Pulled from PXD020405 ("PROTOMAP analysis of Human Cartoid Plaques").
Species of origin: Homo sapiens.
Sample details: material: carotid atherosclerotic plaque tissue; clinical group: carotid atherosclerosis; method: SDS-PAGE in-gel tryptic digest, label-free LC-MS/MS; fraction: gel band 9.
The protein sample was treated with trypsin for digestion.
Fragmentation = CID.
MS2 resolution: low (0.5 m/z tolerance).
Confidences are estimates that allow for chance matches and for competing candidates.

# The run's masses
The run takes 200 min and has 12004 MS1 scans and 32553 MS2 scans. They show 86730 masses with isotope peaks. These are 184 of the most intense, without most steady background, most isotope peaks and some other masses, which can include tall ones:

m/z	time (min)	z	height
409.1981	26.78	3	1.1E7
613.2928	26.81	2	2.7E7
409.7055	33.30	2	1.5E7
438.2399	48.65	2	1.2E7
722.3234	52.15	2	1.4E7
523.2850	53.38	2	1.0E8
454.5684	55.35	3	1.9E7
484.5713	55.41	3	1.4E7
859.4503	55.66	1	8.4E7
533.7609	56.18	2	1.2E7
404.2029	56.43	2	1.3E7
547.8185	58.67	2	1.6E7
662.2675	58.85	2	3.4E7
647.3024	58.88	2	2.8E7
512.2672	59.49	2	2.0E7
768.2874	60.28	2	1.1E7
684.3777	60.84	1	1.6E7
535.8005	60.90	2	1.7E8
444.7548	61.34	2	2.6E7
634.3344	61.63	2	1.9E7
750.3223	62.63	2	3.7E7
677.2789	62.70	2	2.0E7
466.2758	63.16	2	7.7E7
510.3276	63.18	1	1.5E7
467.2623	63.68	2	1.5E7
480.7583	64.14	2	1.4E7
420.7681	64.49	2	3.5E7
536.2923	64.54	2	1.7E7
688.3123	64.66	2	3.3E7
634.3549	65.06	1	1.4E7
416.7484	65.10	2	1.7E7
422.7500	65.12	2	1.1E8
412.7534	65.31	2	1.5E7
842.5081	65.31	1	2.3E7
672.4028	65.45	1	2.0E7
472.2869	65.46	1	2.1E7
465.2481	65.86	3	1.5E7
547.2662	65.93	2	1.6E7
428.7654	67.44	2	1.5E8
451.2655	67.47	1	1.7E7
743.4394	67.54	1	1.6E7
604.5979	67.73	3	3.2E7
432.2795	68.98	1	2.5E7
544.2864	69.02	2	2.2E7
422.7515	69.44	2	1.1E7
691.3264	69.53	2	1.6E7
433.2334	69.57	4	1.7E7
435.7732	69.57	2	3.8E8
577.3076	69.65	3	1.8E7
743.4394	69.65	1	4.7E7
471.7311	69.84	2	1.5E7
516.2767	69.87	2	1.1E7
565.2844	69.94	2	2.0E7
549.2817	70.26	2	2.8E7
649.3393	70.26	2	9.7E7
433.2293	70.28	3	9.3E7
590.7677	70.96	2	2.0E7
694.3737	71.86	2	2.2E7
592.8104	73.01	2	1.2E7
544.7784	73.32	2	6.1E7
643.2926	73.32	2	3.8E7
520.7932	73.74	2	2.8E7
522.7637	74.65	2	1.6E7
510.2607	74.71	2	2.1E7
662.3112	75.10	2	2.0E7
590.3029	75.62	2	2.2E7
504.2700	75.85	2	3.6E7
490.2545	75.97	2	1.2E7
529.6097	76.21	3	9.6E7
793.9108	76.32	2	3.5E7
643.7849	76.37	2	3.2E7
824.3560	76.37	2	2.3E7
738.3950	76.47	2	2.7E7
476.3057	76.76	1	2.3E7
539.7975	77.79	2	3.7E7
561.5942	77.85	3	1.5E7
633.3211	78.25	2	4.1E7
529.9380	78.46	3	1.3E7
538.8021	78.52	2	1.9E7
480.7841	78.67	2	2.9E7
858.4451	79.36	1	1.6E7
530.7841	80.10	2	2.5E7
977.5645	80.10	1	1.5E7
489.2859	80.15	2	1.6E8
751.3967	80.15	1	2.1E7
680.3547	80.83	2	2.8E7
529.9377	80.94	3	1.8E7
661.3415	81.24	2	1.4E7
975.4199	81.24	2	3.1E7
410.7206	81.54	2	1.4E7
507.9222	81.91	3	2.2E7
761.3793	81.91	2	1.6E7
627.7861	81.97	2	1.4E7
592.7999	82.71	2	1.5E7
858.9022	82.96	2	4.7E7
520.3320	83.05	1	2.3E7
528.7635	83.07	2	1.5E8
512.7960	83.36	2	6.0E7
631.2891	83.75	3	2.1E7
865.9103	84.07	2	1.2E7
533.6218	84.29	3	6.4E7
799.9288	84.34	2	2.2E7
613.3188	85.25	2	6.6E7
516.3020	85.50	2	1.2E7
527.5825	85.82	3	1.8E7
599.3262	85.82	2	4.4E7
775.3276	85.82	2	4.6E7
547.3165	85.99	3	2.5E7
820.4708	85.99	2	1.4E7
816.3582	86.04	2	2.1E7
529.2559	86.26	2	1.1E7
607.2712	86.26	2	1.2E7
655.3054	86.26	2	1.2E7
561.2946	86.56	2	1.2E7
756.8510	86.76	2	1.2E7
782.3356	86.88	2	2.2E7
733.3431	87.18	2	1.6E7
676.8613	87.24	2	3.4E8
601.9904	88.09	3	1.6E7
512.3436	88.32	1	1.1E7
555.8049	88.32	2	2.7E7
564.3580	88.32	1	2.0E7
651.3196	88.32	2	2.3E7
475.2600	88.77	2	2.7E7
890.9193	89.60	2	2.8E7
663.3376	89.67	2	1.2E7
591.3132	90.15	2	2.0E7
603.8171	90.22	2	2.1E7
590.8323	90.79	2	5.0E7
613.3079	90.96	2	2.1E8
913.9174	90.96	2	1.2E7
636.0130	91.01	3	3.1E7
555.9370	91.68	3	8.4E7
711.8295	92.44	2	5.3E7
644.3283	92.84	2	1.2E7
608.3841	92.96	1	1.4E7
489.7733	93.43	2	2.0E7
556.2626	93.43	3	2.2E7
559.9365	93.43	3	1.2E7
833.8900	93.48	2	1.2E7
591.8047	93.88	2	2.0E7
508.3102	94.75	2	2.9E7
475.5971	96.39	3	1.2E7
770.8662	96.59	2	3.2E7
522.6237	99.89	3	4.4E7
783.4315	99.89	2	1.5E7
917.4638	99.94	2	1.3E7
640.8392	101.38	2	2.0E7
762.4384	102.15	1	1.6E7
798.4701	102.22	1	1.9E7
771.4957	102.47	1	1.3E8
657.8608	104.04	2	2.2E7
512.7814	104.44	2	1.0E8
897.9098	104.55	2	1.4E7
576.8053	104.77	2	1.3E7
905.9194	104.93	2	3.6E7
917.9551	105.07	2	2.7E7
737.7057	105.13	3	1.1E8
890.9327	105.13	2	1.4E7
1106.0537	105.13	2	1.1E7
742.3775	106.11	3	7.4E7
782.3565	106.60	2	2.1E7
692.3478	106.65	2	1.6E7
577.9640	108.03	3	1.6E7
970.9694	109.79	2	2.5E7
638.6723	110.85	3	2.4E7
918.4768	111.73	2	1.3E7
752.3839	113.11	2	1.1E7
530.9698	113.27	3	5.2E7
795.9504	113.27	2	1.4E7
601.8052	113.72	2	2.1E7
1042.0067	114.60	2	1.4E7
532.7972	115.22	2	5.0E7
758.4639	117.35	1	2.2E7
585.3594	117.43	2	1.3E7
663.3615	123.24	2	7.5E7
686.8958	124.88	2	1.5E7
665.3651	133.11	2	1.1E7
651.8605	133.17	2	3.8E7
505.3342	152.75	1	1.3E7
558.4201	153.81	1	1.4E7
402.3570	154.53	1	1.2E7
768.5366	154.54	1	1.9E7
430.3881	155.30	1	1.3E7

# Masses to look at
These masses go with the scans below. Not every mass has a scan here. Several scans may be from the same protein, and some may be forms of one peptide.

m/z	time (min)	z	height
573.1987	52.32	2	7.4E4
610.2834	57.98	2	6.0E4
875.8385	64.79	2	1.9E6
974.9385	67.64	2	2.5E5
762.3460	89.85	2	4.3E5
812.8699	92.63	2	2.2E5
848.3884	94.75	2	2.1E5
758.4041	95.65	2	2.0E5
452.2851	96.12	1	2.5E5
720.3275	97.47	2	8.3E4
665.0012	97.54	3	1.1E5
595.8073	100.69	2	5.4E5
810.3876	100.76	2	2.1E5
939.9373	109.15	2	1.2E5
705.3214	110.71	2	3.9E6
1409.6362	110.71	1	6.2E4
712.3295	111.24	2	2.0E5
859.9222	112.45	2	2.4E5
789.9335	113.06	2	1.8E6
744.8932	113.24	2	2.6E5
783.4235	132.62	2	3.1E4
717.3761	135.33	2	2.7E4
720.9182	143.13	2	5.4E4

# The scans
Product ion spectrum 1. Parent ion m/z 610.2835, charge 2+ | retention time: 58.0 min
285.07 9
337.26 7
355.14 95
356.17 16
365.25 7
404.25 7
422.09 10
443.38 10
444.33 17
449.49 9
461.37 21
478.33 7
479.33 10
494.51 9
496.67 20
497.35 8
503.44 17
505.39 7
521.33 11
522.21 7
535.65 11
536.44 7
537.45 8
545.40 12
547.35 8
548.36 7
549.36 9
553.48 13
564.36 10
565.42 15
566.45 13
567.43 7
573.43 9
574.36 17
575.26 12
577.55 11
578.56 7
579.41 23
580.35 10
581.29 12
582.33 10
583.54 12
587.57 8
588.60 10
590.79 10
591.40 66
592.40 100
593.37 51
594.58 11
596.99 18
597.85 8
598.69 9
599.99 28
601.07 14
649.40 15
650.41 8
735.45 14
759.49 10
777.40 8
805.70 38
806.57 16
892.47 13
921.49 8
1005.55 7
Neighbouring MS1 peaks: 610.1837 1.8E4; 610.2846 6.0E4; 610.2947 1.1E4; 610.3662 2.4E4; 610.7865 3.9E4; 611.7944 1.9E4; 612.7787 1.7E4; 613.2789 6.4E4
Marked peaks: 521.33 (y4+), 592.40 (y5+ +A), 649.40 (y6+ +G), 777.40 (y7+ +Q), 892.47 (y8+ +D), 1005.55 (y9+ +I), 443.38 (b4+), 574.36 (y5-H2O+), 503.44 (y9++ or y4-H2O+), 593.37 (y5+ isotope), 650.41 (y6+ isotope)
Proposed peptide: VDIDQGADMQK (prob. 99%)
Source protein: Integrin alpha-7 (ITGA7, Q13683)

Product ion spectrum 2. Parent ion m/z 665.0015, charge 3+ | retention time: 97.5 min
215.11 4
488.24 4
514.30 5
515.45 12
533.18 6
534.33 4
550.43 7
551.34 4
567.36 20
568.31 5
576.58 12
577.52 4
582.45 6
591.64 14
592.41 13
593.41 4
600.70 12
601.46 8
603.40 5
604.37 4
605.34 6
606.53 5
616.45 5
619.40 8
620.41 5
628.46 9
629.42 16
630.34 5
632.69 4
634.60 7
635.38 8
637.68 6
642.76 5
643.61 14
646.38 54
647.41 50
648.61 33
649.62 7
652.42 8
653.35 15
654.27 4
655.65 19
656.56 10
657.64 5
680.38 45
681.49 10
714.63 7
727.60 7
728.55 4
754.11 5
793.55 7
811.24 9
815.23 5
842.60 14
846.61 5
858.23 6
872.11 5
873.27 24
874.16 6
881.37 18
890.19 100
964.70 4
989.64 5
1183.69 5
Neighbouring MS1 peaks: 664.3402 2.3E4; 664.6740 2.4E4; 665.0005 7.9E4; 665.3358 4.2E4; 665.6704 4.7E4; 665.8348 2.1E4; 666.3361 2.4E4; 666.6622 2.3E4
Marked peaks: 567.36 (y5+), 680.38 (y6+ +I), 793.55 (y7+ +I), 754.11 (y14++), 811.24 (y15++ +N), 846.61 (y16++ +A), 890.19 (y17++ +S), 215.11 (b2+ +TI), 515.45 (b10++), 600.70 (b12++ +GN), 591.64 (b12-H2O++), 881.37 (y17-H2O++ or y17-NH3++), 568.31 (y5+ isotope), 681.49 (y6+ isotope)
Proposed peptide: TISANGDKEIGNIISDAM[Oxidation]K (prob. 99%)
Source protein: 60 kDa heat shock protein, mitochondrial (HSPD1, P10809)

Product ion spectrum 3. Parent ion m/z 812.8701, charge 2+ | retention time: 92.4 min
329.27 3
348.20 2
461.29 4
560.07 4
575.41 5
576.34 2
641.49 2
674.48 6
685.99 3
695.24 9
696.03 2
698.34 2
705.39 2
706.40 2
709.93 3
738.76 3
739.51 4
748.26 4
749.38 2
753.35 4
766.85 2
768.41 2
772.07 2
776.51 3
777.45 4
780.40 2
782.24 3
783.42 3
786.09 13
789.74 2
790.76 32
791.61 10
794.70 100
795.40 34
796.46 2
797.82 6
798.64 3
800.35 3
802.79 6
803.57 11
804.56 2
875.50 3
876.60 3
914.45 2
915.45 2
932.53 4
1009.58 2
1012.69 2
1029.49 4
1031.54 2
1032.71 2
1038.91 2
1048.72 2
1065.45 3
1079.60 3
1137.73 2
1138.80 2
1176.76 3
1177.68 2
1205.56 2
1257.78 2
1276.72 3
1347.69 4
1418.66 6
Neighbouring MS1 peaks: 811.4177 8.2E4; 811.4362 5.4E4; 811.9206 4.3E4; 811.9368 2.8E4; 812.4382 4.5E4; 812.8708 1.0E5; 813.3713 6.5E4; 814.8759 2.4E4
Marked peaks: 1065.45 (y11+), 461.29 (b4+), 674.48 (b6+ +VN), 803.57 (b7+ +E), 932.53 (b8+ +E), 1205.56 (b11+ +GSE), 1276.72 (b12+ +A), 1347.69 (b13+ +A), 1418.66 (b14+ +A), 914.45 (b8-H2O+), 915.45 (b8-NH3+), 804.56 (b7+ isotope)
Proposed peptide: AFLEVNEEGSEAAAST (prob. 90%)
Source protein: Antithrombin-III (SERPINC1, P01008)

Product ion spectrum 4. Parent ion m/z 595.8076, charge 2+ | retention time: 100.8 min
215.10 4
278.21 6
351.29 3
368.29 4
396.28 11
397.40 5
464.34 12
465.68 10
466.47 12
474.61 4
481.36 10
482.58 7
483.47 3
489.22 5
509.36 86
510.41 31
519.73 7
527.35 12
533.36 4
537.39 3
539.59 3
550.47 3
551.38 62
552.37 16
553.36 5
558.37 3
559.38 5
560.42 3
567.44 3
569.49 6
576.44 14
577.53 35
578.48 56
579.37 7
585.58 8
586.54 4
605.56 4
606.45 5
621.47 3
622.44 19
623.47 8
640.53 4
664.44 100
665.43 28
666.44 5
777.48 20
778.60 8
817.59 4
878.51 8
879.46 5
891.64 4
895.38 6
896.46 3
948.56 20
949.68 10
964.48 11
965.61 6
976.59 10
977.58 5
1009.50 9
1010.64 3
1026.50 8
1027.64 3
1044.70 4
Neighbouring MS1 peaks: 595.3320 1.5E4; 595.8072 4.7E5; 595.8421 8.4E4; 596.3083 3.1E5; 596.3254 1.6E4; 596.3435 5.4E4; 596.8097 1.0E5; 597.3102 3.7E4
Marked peaks: 278.21 (y2+ +MK), 464.34 (y4+ +DA), 551.38 (y5+ +S), 664.44 (y6+ +I), 777.48 (y7+ +I), 891.64 (y8+ +N), 948.56 (y9+ +G), 527.35 (b5+), 640.53 (b6+ +I), 533.36 (y5-H2O+), 396.28 (b4-H2O+), 509.36 (b5-H2O+), 622.44 (b6-H2O+), 1026.50 (b10-H2O+), 510.41 (b5-H2O+ isotope), 552.37 (y5+ isotope), 665.43 (y6+ isotope), 778.60 (y7+ isotope), 949.68 (y9+ isotope)
Proposed peptide: EIGNIISDAMK (prob. 99%)
Source protein: 60 kDa heat shock protein, mitochondrial (HSPD1, P10809)

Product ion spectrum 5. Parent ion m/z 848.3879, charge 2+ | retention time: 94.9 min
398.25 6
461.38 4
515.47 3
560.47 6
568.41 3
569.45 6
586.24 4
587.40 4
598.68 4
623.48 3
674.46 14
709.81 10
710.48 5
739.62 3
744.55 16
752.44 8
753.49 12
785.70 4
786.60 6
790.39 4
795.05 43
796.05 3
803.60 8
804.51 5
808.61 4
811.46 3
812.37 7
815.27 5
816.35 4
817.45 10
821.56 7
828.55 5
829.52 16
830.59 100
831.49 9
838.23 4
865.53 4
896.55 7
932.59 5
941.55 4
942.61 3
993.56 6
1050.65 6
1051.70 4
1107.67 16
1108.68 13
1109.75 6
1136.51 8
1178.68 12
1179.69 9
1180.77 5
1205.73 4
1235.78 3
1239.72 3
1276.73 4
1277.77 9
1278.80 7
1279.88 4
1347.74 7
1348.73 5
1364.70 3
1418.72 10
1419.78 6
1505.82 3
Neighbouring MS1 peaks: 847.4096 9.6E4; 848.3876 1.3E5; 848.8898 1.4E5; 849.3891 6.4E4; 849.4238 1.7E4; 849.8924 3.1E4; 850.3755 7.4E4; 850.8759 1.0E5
Relative to scan 3, this peptide measures about 71.04 Da heavier. Shared peaks include that scan's b4+, b6+, b7+, b8+, b11+, b12+, b13+ and b14+. Shifted by that mass: that scan's y11+ to 1136.51 (y12+ here).
Marked peaks: 1136.51 (y12+), 1364.70 (y14+ +EV), 461.38 (b4+), 560.47 (b5+ +V), 674.46 (b6+ +N), 803.60 (b7+ +E), 932.59 (b8+ +E), 1205.73 (b11+ +GSE), 1276.73 (b12+ +A), 1347.74 (b13+ +A), 1418.72 (b14+ +A), 1505.82 (b15+ +S), 786.60 (b7-NH3+), 804.51 (b7+ isotope), 1348.73 (b13+ isotope), 1419.78 (b14+ isotope)
Proposed peptide: AFLEVNEEGSEAAASTA (prob. 90%)
Source protein: Antithrombin-III (SERPINC1, P01008)

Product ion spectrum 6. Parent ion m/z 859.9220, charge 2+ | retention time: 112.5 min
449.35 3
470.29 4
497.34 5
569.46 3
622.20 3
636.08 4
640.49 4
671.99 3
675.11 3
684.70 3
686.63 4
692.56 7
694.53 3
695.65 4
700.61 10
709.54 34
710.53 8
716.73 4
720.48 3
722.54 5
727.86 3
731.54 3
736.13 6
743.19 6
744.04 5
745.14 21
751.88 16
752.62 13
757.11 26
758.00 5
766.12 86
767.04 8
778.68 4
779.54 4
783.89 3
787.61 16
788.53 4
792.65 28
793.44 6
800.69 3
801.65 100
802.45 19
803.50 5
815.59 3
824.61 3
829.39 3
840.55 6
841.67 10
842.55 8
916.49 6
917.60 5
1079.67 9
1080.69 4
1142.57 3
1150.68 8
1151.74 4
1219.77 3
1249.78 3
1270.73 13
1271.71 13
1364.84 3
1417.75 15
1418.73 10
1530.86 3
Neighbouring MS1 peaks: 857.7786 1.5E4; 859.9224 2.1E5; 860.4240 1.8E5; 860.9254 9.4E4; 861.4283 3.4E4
Marked peaks: 449.35 (y4+), 692.56 (y7+ +DGA), 916.49 (y9+ +SH), 1079.67 (y10+ +Y), 1150.68 (y11+ +A), 1249.78 (y12+ +V), 1364.84 (y13+ +D), 470.29 (b5+), 569.46 (b6+ +V), 640.49 (b7+ +A), 803.50 (b8+ +Y), 1142.57 (b11+ +SHD), 1270.73 (b13+ +GA), 1417.75 (b14+ +F), 709.54 (b14++), 1530.86 (b15+ +L), 766.12 (b15++), 801.65 (b16++ +A), 700.61 (b14-H2O++), 757.11 (b15-H2O++), 792.65 (b16-H2O++), 917.60 (y9+ isotope), 1080.69 (y10+ isotope), 1151.74 (y11+ isotope), 1271.71 (b13+ isotope), 1418.73 (b14+ isotope)
Proposed peptide: GPVTDVAYSHDGAFLAV (prob. 99%)
Source protein: WD repeat-containing protein 1 (WDR1, O75083)

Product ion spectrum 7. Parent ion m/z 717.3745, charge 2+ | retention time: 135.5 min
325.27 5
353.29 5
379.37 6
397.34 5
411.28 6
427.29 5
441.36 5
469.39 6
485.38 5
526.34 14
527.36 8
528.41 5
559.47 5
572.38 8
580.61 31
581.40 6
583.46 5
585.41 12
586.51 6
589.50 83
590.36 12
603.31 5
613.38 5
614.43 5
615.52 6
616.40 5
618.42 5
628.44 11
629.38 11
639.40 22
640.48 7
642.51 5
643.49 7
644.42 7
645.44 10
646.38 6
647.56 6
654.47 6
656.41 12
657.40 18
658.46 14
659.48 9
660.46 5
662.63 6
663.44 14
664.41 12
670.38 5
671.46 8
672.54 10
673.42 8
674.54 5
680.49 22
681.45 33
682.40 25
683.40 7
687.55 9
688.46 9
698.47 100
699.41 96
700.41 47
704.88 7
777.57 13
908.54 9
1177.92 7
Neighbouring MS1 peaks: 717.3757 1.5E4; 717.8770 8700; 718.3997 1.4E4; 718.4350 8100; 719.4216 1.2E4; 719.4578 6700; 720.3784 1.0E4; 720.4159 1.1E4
Marked peaks: 379.37 (y3+ +M[Oxidation]GR), 526.34 (y4+ +F), 639.40 (y5+ +I), 427.29 (y7++ +TI), 589.50 (y10++ +PLN), 908.54 (b8+), 580.61 (y10-H2O++), 777.57 (b7-H2O+), 654.47 (a6+), 640.48 (y5+ isotope)
Proposed peptide: [Formyl]-EVPLNTIIFM[Oxidation]GR (prob. 85%); something unlisted (prob. 15%)
Source protein: Antithrombin-III (SERPINC1, P01008)

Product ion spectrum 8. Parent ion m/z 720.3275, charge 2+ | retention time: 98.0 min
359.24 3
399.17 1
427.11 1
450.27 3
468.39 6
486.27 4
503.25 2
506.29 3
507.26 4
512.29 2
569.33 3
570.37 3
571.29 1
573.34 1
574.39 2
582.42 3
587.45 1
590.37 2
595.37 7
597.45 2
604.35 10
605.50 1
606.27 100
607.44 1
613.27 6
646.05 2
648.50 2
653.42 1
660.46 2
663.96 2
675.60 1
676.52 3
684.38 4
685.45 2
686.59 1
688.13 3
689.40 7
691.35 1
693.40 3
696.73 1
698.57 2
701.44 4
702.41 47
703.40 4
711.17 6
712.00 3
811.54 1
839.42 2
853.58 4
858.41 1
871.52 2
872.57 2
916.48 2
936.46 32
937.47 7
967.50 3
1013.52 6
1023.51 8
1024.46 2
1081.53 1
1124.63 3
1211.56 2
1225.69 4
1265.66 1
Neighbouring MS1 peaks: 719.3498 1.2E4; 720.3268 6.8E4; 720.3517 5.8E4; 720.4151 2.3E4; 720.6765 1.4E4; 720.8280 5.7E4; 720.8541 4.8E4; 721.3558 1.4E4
Marked peaks: 853.58 (y6+), 967.50 (y7+ +N), 1211.56 (y9+ +PM[Oxidation]), 606.27 (y9++), 684.38 (b6+), 569.33 (b5-H2O+), 570.37 (b5-NH3+), 571.29 (b5-NH3+ isotope), 685.45 (b6+ isotope)
Proposed peptide: DIPM[Oxidation]NPMC[Propionamide]IYR (prob. 25%); something unlisted (prob. 75%)
Source protein: Antithrombin-III (SERPINC1, P01008), if the peptide is right

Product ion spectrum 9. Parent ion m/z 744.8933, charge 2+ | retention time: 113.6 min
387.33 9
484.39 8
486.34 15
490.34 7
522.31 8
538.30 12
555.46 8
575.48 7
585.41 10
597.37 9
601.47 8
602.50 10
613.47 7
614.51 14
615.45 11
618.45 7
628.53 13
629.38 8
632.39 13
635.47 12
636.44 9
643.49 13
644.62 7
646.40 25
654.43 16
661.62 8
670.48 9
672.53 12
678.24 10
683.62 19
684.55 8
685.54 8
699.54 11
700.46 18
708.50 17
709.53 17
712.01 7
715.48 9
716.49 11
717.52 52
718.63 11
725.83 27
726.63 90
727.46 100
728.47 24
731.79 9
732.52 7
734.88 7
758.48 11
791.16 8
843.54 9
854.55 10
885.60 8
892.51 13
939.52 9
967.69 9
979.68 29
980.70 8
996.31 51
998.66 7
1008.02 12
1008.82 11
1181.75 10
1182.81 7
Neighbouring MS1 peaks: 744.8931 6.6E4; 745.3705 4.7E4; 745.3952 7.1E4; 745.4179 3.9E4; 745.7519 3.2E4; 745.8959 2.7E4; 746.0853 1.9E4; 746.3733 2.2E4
Marked peaks: 522.31 (y5+), 635.47 (y6+ +L), 892.51 (y8+ +EQ), 484.39 (b4+), 597.37 (b5+ +I), 726.63 (b6+ +E), 854.55 (b7+ +Q), 967.69 (b8+ +L), 1181.75 (b10+ +DV), 708.50 (b6-H2O+), 1182.81 (b10+ isotope)
Proposed peptide: IQEIIEQLDVTTS (prob. 98%)
Source protein: 60 kDa heat shock protein, mitochondrial (HSPD1, P10809)

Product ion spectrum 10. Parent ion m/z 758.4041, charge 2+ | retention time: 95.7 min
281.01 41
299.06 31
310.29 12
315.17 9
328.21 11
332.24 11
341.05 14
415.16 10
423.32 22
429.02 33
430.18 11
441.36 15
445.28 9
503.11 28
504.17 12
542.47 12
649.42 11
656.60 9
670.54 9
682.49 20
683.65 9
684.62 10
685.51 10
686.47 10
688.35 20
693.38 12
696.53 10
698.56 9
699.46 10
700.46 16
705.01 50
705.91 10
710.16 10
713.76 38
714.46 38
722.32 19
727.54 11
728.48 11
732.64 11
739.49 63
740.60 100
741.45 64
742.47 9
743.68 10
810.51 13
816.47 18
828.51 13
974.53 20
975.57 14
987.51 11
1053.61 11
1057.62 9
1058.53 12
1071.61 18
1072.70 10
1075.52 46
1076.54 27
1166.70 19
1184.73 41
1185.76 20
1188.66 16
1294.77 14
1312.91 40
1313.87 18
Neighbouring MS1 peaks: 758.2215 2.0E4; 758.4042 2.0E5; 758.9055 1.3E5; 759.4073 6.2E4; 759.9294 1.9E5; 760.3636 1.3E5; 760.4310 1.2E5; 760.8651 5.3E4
Marked peaks: 332.24 (y3+ +QNA), 445.28 (y4+ +I), 688.35 (y6+ +DQ), 816.47 (y7+ +Q), 974.53 (y9+ +GT), 1075.52 (y10+ +T), 1188.66 (y11+ +I), 328.21 (b3+ +IIT), 441.36 (b4+ +I), 542.47 (b5+ +T), 700.46 (b7+ +GT), 828.51 (b8+ +Q), 1071.61 (b10+ +DQ), 1184.73 (b11+ +I), 1312.91 (b12+ +Q), 315.17 (y3-NH3+), 1058.53 (y10-NH3+), 310.29 (b3-H2O+), 423.32 (b4-H2O+), 682.49 (b7-H2O+), 810.51 (b8-H2O+), 1053.61 (b10-H2O+), 1166.70 (b11-H2O+), 1294.77 (b12-H2O+), 683.65 (b7-H2O+ isotope), 975.57 (y9+ isotope), 1072.70 (b10+ isotope), 1076.54 (y10+ isotope), 1185.76 (b11+ isotope), 1313.87 (b12+ isotope)
Proposed peptide: IITITGTQDQIQNA (prob. 99%)
Source protein: Heterogeneous nuclear ribonucleoprotein K (HNRNPK, P61978)

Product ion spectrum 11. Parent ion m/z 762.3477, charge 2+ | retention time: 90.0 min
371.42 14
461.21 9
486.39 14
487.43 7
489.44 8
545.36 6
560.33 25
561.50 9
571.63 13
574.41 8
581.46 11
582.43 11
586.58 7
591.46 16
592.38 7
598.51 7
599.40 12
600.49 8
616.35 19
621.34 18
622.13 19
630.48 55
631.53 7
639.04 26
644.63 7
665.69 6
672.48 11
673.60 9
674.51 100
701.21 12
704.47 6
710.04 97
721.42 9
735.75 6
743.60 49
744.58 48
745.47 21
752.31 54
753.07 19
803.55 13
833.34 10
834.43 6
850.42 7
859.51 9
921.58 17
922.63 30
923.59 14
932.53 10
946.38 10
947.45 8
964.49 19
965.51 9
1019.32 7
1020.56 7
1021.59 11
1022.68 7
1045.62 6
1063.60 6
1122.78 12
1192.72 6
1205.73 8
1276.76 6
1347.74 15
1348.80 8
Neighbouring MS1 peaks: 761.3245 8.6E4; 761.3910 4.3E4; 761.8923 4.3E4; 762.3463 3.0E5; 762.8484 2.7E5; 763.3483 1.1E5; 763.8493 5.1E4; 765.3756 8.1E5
Compared with scan 3, this peptide measures about 101.04 Da lighter. The peaks in common include scan 3's b4+, b6+, b7+, b8+, b11+, b12+ and b13+. Moved by the same mass: that scan's y11+ to 964.49 (y10+ here).
Marked peaks: 721.42 (y8+), 850.42 (y9+ +E), 964.49 (y10+ +N), 1063.60 (y11+ +V), 1192.72 (y12+ +E), 461.21 (b4+), 560.33 (b5+ +V), 674.51 (b6+ +N), 803.55 (b7+ +E), 932.53 (b8+ +E), 1205.73 (b11+ +GSE), 1276.76 (b12+ +A), 1347.74 (b13+ +A), 574.41 (y7-H2O+), 1045.62 (y11-H2O+), 561.50 (b5+ isotope), 965.51 (y10+ isotope), 1348.80 (b13+ isotope)
Proposed peptide: AFLEVNEEGSEAAAS (prob. 99%)
Source protein: Antithrombin-III (SERPINC1, P01008)

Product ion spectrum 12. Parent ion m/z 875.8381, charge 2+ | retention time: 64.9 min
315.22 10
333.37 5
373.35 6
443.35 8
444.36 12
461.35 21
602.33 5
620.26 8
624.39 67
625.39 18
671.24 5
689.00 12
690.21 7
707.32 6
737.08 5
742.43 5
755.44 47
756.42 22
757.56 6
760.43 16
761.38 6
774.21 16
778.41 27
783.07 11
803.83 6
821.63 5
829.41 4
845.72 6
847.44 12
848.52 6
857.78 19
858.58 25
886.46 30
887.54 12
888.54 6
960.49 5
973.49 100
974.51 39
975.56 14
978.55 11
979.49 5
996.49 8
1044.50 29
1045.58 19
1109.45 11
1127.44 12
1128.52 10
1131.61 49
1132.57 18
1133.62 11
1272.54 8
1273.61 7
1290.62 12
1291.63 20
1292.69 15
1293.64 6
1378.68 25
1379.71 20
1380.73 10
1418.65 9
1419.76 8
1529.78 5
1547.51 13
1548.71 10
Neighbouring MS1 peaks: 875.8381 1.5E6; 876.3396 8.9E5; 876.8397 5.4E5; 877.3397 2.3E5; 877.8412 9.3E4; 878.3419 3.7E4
Marked peaks: 333.37 (y3+ +EGK), 461.35 (y4+ +Q), 624.39 (y5+ +Y), 755.44 (y6+ +M), 886.46 (y7+ +M), 973.49 (y8+ +S), 1044.50 (y9+ +A), 1131.61 (y10+ +S), 1291.63 (y11+ +C[Carbamidomethyl]), 1378.68 (y12+ +S), 783.07 (y14++ +GE), 373.35 (b4+), 620.26 (b6+ +SC[Carbamidomethyl]), 707.32 (b7+ +S), 778.41 (b8+ +A), 996.49 (b10+ +SM), 1127.44 (b11+ +M), 1290.62 (b12+ +Y), 1418.65 (b13+ +Q), 1547.51 (b14+ +E), 315.22 (y3-H2O+), 443.35 (y4-H2O+), 444.36 (y4-NH3+), 602.33 (b6-H2O+), 760.43 (b8-H2O+), 847.44 (b9-H2O+), 1109.45 (b11-H2O+), 1272.54 (b12-H2O+), 625.39 (y5+ isotope), 756.42 (y6+ isotope), 761.38 (b8-H2O+ isotope), 848.52 (b9-H2O+ isotope), 887.54 (y7+ isotope), 974.51 (y8+ isotope), 1045.58 (y9+ isotope), 1128.52 (b11+ isotope), 1132.57 (y10+ isotope), 1292.69 (y11+ isotope), 1379.71 (y12+ isotope), 1419.76 (b13+ isotope), 1548.71 (b14+ isotope)
Proposed peptide: ADGESC[Carbamidomethyl]SASMMYQEGK (prob. 99%)
Source protein: Antithrombin-III (SERPINC1, P01008)

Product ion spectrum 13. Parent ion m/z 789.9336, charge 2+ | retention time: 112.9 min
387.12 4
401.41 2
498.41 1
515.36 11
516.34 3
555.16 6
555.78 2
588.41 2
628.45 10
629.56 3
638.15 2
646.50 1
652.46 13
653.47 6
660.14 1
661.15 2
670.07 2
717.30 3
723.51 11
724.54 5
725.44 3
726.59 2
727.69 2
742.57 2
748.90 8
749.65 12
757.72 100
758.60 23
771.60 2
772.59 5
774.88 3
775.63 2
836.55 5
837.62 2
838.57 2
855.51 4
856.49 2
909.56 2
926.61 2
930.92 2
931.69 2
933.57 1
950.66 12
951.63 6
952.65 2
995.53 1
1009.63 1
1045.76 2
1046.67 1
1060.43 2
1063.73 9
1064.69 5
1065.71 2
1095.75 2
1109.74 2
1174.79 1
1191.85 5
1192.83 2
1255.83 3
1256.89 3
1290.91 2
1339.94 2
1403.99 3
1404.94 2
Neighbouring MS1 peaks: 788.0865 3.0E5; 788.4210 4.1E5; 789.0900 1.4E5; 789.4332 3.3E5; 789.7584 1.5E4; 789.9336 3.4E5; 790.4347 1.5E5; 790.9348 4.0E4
Marked peaks: 1403.99 (b12+), 771.60 (y7-NH3+), 652.46 (y11-H2O++), 387.12 (b3-NH3+), 515.36 (b4-NH3+), 516.34 (b4-NH3+ isotope), 1404.94 (b12+ isotope)
Proposed peptide: QQFKEEKTGTILR via the M+1 peak (prob. 75%); ERLTSFTDLQVIR via the M+1 peak (prob. 5%); something unlisted (prob. 20%)
Another sequence also explains some of the peaks.
Source protein: Integrin alpha-7 (ITGA7, Q13683), if the peptide is right

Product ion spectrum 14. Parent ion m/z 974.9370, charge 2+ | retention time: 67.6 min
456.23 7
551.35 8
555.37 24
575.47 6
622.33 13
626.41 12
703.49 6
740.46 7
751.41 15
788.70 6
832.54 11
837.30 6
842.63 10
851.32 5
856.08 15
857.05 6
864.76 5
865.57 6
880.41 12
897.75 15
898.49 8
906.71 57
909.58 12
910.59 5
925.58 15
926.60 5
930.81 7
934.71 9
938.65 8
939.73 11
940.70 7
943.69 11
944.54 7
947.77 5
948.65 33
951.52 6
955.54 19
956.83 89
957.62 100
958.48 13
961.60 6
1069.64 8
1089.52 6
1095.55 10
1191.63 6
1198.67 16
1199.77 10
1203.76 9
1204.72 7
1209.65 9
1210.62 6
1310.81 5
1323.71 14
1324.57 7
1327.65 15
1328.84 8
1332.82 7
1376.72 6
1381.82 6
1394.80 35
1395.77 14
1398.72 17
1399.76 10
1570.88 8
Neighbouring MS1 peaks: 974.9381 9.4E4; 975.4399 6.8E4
Marked peaks: 551.35 (y6+), 622.33 (y7+ +A), 751.41 (y8+ +E), 880.41 (y9+ +E), 1095.55 (y11+ +TN), 1209.65 (y12+ +N), 1323.71 (y13+ +N), 1394.80 (y14+ +A), 456.23 (b4+), 555.37 (b5+ +V), 626.41 (b6+ +A), 740.46 (b7+ +N), 955.54 (b9+ +NT), 1069.64 (b10+ +N), 1198.67 (b11+ +E), 1327.65 (b12+ +E), 1398.72 (b13+ +A), 1570.88 (b15+ +GD), 1191.63 (y12-H2O+), 1376.72 (y14-H2O+), 1381.82 (b13-NH3+), 1199.77 (b11+ isotope), 1210.62 (y12+ isotope), 1324.57 (y13+ isotope), 1328.84 (b12+ isotope), 1395.77 (y14+ isotope), 1399.76 (b13+ isotope)
Proposed peptide: LVQDVANNTNEEAGDGTTT (prob. 99%)
Source protein: 60 kDa heat shock protein, mitochondrial (HSPD1, P10809)

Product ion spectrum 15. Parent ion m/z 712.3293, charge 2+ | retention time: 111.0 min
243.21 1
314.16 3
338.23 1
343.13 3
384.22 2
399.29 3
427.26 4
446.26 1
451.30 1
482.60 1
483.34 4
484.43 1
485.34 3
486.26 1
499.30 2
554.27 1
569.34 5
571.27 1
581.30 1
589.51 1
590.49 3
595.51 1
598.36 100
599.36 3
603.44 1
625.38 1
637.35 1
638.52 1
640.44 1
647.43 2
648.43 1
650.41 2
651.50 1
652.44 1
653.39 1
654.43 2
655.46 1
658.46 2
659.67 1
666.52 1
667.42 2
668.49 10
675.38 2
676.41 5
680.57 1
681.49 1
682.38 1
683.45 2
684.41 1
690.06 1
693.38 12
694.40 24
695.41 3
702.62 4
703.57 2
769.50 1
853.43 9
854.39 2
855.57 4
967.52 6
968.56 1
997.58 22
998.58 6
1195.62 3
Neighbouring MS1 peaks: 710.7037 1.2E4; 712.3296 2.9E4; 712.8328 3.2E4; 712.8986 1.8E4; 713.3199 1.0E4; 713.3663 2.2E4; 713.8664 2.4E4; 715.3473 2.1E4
Marked peaks: 853.43 (y6+), 427.26 (y6++), 967.52 (y7+ +N), 1195.62 (y9+ +PM), 598.36 (y9++), 668.49 (b6+), 854.39 (y6+ isotope), 968.56 (y7+ isotope)
Proposed peptide: DIPMNPMC[Propionamide]IYR (prob. 75%); something unlisted (prob. 25%)
Source protein: Antithrombin-III (SERPINC1, P01008), if the peptide is right

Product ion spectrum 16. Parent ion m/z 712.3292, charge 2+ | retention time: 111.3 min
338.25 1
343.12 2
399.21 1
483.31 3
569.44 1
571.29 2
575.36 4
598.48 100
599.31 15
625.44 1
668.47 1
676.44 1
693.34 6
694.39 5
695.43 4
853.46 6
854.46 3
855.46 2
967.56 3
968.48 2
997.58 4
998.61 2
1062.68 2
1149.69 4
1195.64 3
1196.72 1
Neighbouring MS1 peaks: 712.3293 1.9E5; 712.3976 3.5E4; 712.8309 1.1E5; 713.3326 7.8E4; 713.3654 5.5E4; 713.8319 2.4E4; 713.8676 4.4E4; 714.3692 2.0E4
Marked peaks: 338.25 (y2+ +YR), 625.44 (y4+ +C[Propionamide]I), 853.46 (y6+ +PM), 967.56 (y7+ +N), 1195.64 (y9+ +PM), 598.48 (y9++), 571.29 (b5+), 668.47 (b6+ +P), 854.46 (y6+ isotope), 968.48 (y7+ isotope), 1196.72 (y9+ isotope)
Proposed peptide: DIPMNPMC[Propionamide]IYR (prob. 70%); something unlisted (prob. 30%)
Source protein: Antithrombin-III (SERPINC1, P01008), if the peptide is right

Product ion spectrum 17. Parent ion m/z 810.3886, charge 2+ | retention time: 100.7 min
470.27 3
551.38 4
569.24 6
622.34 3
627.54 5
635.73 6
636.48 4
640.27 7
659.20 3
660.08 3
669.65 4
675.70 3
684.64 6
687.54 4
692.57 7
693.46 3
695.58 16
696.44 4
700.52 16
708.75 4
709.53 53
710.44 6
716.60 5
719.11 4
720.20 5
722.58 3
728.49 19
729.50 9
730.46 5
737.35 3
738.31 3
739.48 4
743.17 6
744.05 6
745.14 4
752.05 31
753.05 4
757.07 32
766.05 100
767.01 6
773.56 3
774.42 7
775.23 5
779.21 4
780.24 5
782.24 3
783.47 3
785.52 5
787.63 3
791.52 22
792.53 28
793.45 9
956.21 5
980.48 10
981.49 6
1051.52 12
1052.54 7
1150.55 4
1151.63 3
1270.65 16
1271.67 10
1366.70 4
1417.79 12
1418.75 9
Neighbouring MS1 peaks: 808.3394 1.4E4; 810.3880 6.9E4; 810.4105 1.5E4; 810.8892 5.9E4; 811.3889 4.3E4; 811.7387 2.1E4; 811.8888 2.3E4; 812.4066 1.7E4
Relative to scan 6, this peptide measures about 99.07 Da lighter. Recurring here: that scan's b5+, b6+, b7+, b13+, b14+, b14++ and b15++. Shifted by that mass: scan 6's y10+ to 980.48 (y9+ here), y11+ to 1051.52 (y10+ here), y12+ to 1150.55 (y11+ here).
Marked peaks: 980.48 (y9+), 1051.52 (y10+ +A), 1150.55 (y11+ +V), 1366.70 (y13+ +TD), 470.27 (b5+), 569.24 (b6+ +V), 640.27 (b7+ +A), 1270.65 (b13+), 1417.79 (b14+ +F), 709.53 (b14++), 766.05 (b15++ +L), 551.38 (b6-H2O+), 622.34 (b7-H2O+), 785.52 (b8-H2O+), 700.52 (b14-H2O++), 757.07 (b15-H2O++), 981.49 (y9+ isotope), 1052.54 (y10+ isotope), 1151.63 (y11+ isotope), 1271.67 (b13+ isotope), 1418.75 (b14+ isotope)
Proposed peptide: GPVTDVAYSHDGAFLA (prob. 99%)
Source protein: WD repeat-containing protein 1 (WDR1, O75083)

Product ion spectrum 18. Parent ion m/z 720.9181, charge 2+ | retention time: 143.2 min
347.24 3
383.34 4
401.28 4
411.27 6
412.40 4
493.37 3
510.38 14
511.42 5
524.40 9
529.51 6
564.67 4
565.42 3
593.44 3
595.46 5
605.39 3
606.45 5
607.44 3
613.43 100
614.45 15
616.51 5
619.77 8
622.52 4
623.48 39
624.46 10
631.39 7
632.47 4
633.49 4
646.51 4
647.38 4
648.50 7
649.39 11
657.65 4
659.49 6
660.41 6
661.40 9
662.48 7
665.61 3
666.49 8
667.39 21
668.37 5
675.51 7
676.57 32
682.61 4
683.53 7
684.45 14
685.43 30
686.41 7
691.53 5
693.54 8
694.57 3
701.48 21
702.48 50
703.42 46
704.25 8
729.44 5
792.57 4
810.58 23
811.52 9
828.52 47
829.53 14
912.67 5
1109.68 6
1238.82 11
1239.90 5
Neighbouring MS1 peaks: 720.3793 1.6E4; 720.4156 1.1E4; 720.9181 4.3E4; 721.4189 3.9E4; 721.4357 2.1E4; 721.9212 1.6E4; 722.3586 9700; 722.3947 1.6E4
Marked peaks: 613.43 (y6+), 912.67 (y9+ +SIV), 401.28 (b4+), 529.51 (b5+ +Q), 616.51 (b6+ +S), 729.44 (b7+ +I), 828.52 (b8+ +V), 1109.68 (b11+ +PAL), 1238.82 (b12+ +E), 595.46 (y6-H2O+), 383.34 (b4-H2O+), 810.58 (b8-H2O+), 701.48 (a7+), 614.45 (y6+ isotope), 829.53 (b8+ isotope), 1239.90 (b12+ isotope)
Proposed peptide: ISSIQSIVPALEIA (prob. 99%)
Source protein: 60 kDa heat shock protein, mitochondrial (HSPD1, P10809)

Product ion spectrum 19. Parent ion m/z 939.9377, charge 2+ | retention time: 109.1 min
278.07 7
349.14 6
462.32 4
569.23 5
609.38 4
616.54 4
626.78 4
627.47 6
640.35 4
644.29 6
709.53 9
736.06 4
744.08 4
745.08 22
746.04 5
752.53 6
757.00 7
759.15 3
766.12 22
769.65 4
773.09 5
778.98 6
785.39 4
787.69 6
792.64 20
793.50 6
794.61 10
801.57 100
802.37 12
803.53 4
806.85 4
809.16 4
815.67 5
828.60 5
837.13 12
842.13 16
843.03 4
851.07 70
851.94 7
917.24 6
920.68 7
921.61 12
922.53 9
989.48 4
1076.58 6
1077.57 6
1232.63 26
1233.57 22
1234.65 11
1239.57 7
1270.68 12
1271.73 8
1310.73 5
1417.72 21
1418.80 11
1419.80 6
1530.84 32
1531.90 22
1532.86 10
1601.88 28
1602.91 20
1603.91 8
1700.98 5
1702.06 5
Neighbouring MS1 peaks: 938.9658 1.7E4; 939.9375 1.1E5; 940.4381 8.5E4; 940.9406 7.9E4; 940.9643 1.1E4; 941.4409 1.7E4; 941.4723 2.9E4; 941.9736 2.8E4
Relative to scan 6, the neutral mass is about 160.03 Da heavier. Recurring here: that scan's b6+, b7+, b13+, b14+, b14++, b15+, b15++ and b16++. Moved by the same mass: scan 6's y4+ to 609.38 (y5+ here), y9+ to 1076.58 (y10+ here), y10+ to 1239.57 (y11+ here), y11+ to 1310.73 (y12+ here).
Marked peaks: 278.07 (y2+ +VC[Carbamidomethyl]), 349.14 (y3+ +A), 462.32 (y4+ +L), 609.38 (y5+ +F), 989.48 (y9+), 1076.58 (y10+ +S), 1239.57 (y11+ +Y), 1310.73 (y12+ +A), 569.23 (b6+), 640.35 (b7+ +A), 1270.68 (b13+), 1417.72 (b14+ +F), 709.53 (b14++), 1530.84 (b15+ +L), 766.12 (b15++), 1601.88 (b16+ +A), 801.57 (b16++), 1700.98 (b17+ +V), 851.07 (b17++), 785.39 (b8-H2O+), 792.64 (b16-H2O++), 842.13 (b17-H2O++), 1271.73 (b13+ isotope), 1418.80 (b14+ isotope), 1531.90 (b15+ isotope), 1602.91 (b16+ isotope), 1702.06 (b17+ isotope)
Proposed peptide: GPVTDVAYSHDGAFLAVC[Carbamidomethyl] (prob. 99%)
Source protein: WD repeat-containing protein 1 (WDR1, O75083)

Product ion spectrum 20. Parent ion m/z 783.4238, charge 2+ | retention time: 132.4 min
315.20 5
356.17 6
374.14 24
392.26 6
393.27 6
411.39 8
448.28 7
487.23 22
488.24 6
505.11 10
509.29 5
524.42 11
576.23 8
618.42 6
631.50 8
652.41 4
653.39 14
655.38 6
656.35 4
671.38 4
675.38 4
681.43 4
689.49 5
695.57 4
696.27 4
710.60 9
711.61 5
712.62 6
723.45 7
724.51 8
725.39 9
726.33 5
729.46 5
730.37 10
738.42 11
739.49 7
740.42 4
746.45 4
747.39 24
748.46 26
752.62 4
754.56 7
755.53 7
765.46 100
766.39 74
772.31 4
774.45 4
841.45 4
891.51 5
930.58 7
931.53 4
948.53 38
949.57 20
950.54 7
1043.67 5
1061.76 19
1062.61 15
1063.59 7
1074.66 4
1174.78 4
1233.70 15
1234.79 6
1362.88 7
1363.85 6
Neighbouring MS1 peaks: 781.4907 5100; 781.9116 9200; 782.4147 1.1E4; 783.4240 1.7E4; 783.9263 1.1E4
Marked peaks: 448.28 (y4+), 576.23 (y5+ +K), 689.49 (y6+ +L), 891.51 (y8+ +TT), 948.53 (y9+ +G), 1061.76 (y10+ +L), 1174.78 (y11+ +I), 631.50 (y12++ +S), 392.26 (b3+ +[Formyl]-LYS), 505.11 (b4+ +I), 618.42 (b5+ +L), 675.38 (b6+ +G), 1233.70 (b11+), 1362.88 (b12+ +E), 710.60 (b13++ +G), 315.20 (y3-H2O+), 671.38 (y6-H2O+), 772.31 (y7-H2O+), 930.58 (y9-H2O+), 1043.67 (y10-H2O+), 374.14 (b3-H2O+), 487.23 (b4-H2O+), 748.46 (a7+), 774.45 (precursor-H2O++), 488.24 (b4-H2O+ isotope), 949.57 (y9+ isotope), 1062.61 (y10+ isotope), 1234.79 (b11+ isotope), 1363.85 (b12+ isotope)
Proposed peptide: [Formyl]-LYSILGTTLKDEGK (prob. 90%)
Source protein: WD repeat-containing protein 1 (WDR1, O75083)

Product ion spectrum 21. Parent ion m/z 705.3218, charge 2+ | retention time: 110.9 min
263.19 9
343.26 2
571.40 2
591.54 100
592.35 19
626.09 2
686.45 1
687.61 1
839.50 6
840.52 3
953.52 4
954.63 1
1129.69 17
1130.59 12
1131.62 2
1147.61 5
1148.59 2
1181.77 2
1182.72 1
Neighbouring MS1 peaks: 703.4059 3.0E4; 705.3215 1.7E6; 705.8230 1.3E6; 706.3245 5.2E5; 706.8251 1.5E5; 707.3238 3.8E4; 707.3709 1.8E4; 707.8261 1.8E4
Marked peaks: 839.50 (y6+), 953.52 (y7+ +N), 1181.77 (y9+ +PM), 591.54 (y9++), 571.40 (b5+), 840.52 (y6+ isotope), 954.63 (y7+ isotope), 1182.72 (y9+ isotope)
Proposed peptide: DIPMNPMC[Carbamidomethyl]IYR (prob. 90%)
Source protein: Antithrombin-III (SERPINC1, P01008)

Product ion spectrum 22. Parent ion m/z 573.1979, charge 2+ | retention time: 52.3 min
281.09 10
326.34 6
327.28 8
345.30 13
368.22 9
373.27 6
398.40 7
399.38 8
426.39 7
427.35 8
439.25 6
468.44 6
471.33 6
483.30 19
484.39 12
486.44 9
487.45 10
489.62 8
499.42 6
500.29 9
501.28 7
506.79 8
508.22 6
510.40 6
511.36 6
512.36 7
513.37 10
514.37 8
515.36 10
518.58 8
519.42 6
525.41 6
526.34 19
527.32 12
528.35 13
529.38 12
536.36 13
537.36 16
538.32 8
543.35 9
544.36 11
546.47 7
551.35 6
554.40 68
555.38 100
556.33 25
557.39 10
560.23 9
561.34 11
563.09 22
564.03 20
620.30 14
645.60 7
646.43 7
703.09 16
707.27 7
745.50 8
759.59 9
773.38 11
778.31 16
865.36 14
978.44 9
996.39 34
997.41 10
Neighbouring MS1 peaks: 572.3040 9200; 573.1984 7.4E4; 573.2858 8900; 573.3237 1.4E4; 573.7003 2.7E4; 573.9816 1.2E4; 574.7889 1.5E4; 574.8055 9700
Compared with scan 12, this peptide measures about 605.28 Da lighter. Shared peaks include scan 12's b4+, b6+, b7+, b8+ and b10+. Moved by the same mass: that scan's y7+ to 281.09 (y2+ here), y8+ to 368.22 (y3+ here), y9+ to 439.25 (y4+ here), y10+ to 526.34 (y5+ here), y12+ to 773.38 (y7+ here).
Marked peaks: 281.09 (y2+ +MM), 368.22 (y3+ +S), 439.25 (y4+ +A), 526.34 (y5+ +S), 773.38 (y7+ +SC[Carbamidomethyl]), 373.27 (b4+), 620.30 (b6+ +SC[Carbamidomethyl]), 707.27 (b7+ +S), 778.31 (b8+ +A), 865.36 (b9+ +S), 996.39 (b10+ +M), 508.22 (y5-H2O+), 978.44 (b10-H2O+), 345.30 (a4+), 997.41 (b10+ isotope)
Proposed peptide: ADGESC[Carbamidomethyl]SASMM (prob. 99%)
Source protein: Antithrombin-III (SERPINC1, P01008)

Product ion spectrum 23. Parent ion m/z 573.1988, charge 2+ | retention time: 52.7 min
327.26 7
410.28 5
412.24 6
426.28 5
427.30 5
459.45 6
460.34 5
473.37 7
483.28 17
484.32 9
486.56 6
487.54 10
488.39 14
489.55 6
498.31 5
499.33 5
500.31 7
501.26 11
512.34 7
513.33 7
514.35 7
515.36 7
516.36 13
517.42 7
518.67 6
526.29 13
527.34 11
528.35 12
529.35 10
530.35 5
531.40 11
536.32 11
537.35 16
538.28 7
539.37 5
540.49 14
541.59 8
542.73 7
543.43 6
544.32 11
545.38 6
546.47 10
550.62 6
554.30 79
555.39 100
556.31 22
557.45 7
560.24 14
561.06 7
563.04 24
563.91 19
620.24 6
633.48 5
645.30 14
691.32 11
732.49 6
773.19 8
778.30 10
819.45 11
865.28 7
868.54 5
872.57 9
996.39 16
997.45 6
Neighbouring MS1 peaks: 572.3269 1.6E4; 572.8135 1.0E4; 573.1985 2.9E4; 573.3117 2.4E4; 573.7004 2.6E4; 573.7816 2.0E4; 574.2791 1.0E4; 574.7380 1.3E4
The same precursor as scan 22 and at about the same time. Shared peaks include that scan's b6+, b8+, b9+, b10+, y5+ and y7+.
Marked peaks: 526.29 (y5+), 773.19 (y7+ +SC[Carbamidomethyl]), 620.24 (b6+), 778.30 (b8+ +SA), 865.28 (b9+ +S), 996.39 (b10+ +M), 997.45 (b10+ isotope)
Proposed peptide: ADGESC[Carbamidomethyl]SASMM (prob. 80%); something unlisted (prob. 20%)
Source protein: Antithrombin-III (SERPINC1, P01008), if the peptide is right

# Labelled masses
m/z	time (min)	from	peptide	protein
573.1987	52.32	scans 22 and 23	ADGESC[Carbamidomethyl]SASMM	SERPINC1
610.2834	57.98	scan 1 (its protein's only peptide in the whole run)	VDIDQGADMQK	ITGA7 (rests on one peptide)
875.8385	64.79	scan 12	ADGESC[Carbamidomethyl]SASMMYQEGK	SERPINC1
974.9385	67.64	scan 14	LVQDVANNTNEEAGDGTTT	HSPD1
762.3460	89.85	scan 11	AFLEVNEEGSEAAAS	SERPINC1
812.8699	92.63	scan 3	AFLEVNEEGSEAAAST	SERPINC1
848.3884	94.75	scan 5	AFLEVNEEGSEAAASTA	SERPINC1
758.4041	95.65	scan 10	IITITGTQDQIQNA	HNRNPK
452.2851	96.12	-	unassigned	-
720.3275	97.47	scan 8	DIPM[Oxidation]NPMC[Propionamide]IYR (only a guess)	SERPINC1, if the peptide is right
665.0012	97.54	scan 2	TISANGDKEIGNIISDAM[Oxidation]K	HSPD1
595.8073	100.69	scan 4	EIGNIISDAMK	HSPD1
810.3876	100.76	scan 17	GPVTDVAYSHDGAFLA	WDR1
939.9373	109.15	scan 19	GPVTDVAYSHDGAFLAVC[Carbamidomethyl]	WDR1
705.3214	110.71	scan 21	DIPMNPMC[Carbamidomethyl]IYR	SERPINC1
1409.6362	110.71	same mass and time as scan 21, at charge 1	DIPMNPMC[Carbamidomethyl]IYR	SERPINC1
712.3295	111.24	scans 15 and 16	DIPMNPMC[Propionamide]IYR (uncertain)	SERPINC1, if the peptide is right
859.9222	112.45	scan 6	GPVTDVAYSHDGAFLAV	WDR1
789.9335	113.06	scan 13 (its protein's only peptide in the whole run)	QQFKEEKTGTILR via the M+1 peak (uncertain)	ITGA7, if the peptide is right (rests on one peptide)
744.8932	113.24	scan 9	IQEIIEQLDVTTS	HSPD1
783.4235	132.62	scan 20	[Formyl]-LYSILGTTLKDEGK	WDR1
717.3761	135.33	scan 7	[Formyl]-EVPLNTIIFM[Oxidation]GR	SERPINC1
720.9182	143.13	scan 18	ISSIQSIVPALEIA	HSPD1

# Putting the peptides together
- Scans 2, 4, 9, 14 and 18: 5 peptides of 60 kDa heat shock protein, mitochondrial (HSPD1, P10809). These scans cover residues 97-115, 173-191, 251-264 and 371-383 of its 573 residues.
- Scans 3, 5, 7, 11, 12, 21 and 22: 7 peptides of Antithrombin-III (SERPINC1, P01008). These scans cover residues 46-56, 274-289, 403-419 and 446-457 of its 464 residues. Scans 8, 15, 16 and 23 may belong here too.
- Scans 6, 17, 19 and 20: 4 peptides of WD repeat-containing protein 1 (WDR1, O75083). These scans cover residues 471-484 and 490-507 of its 606 residues.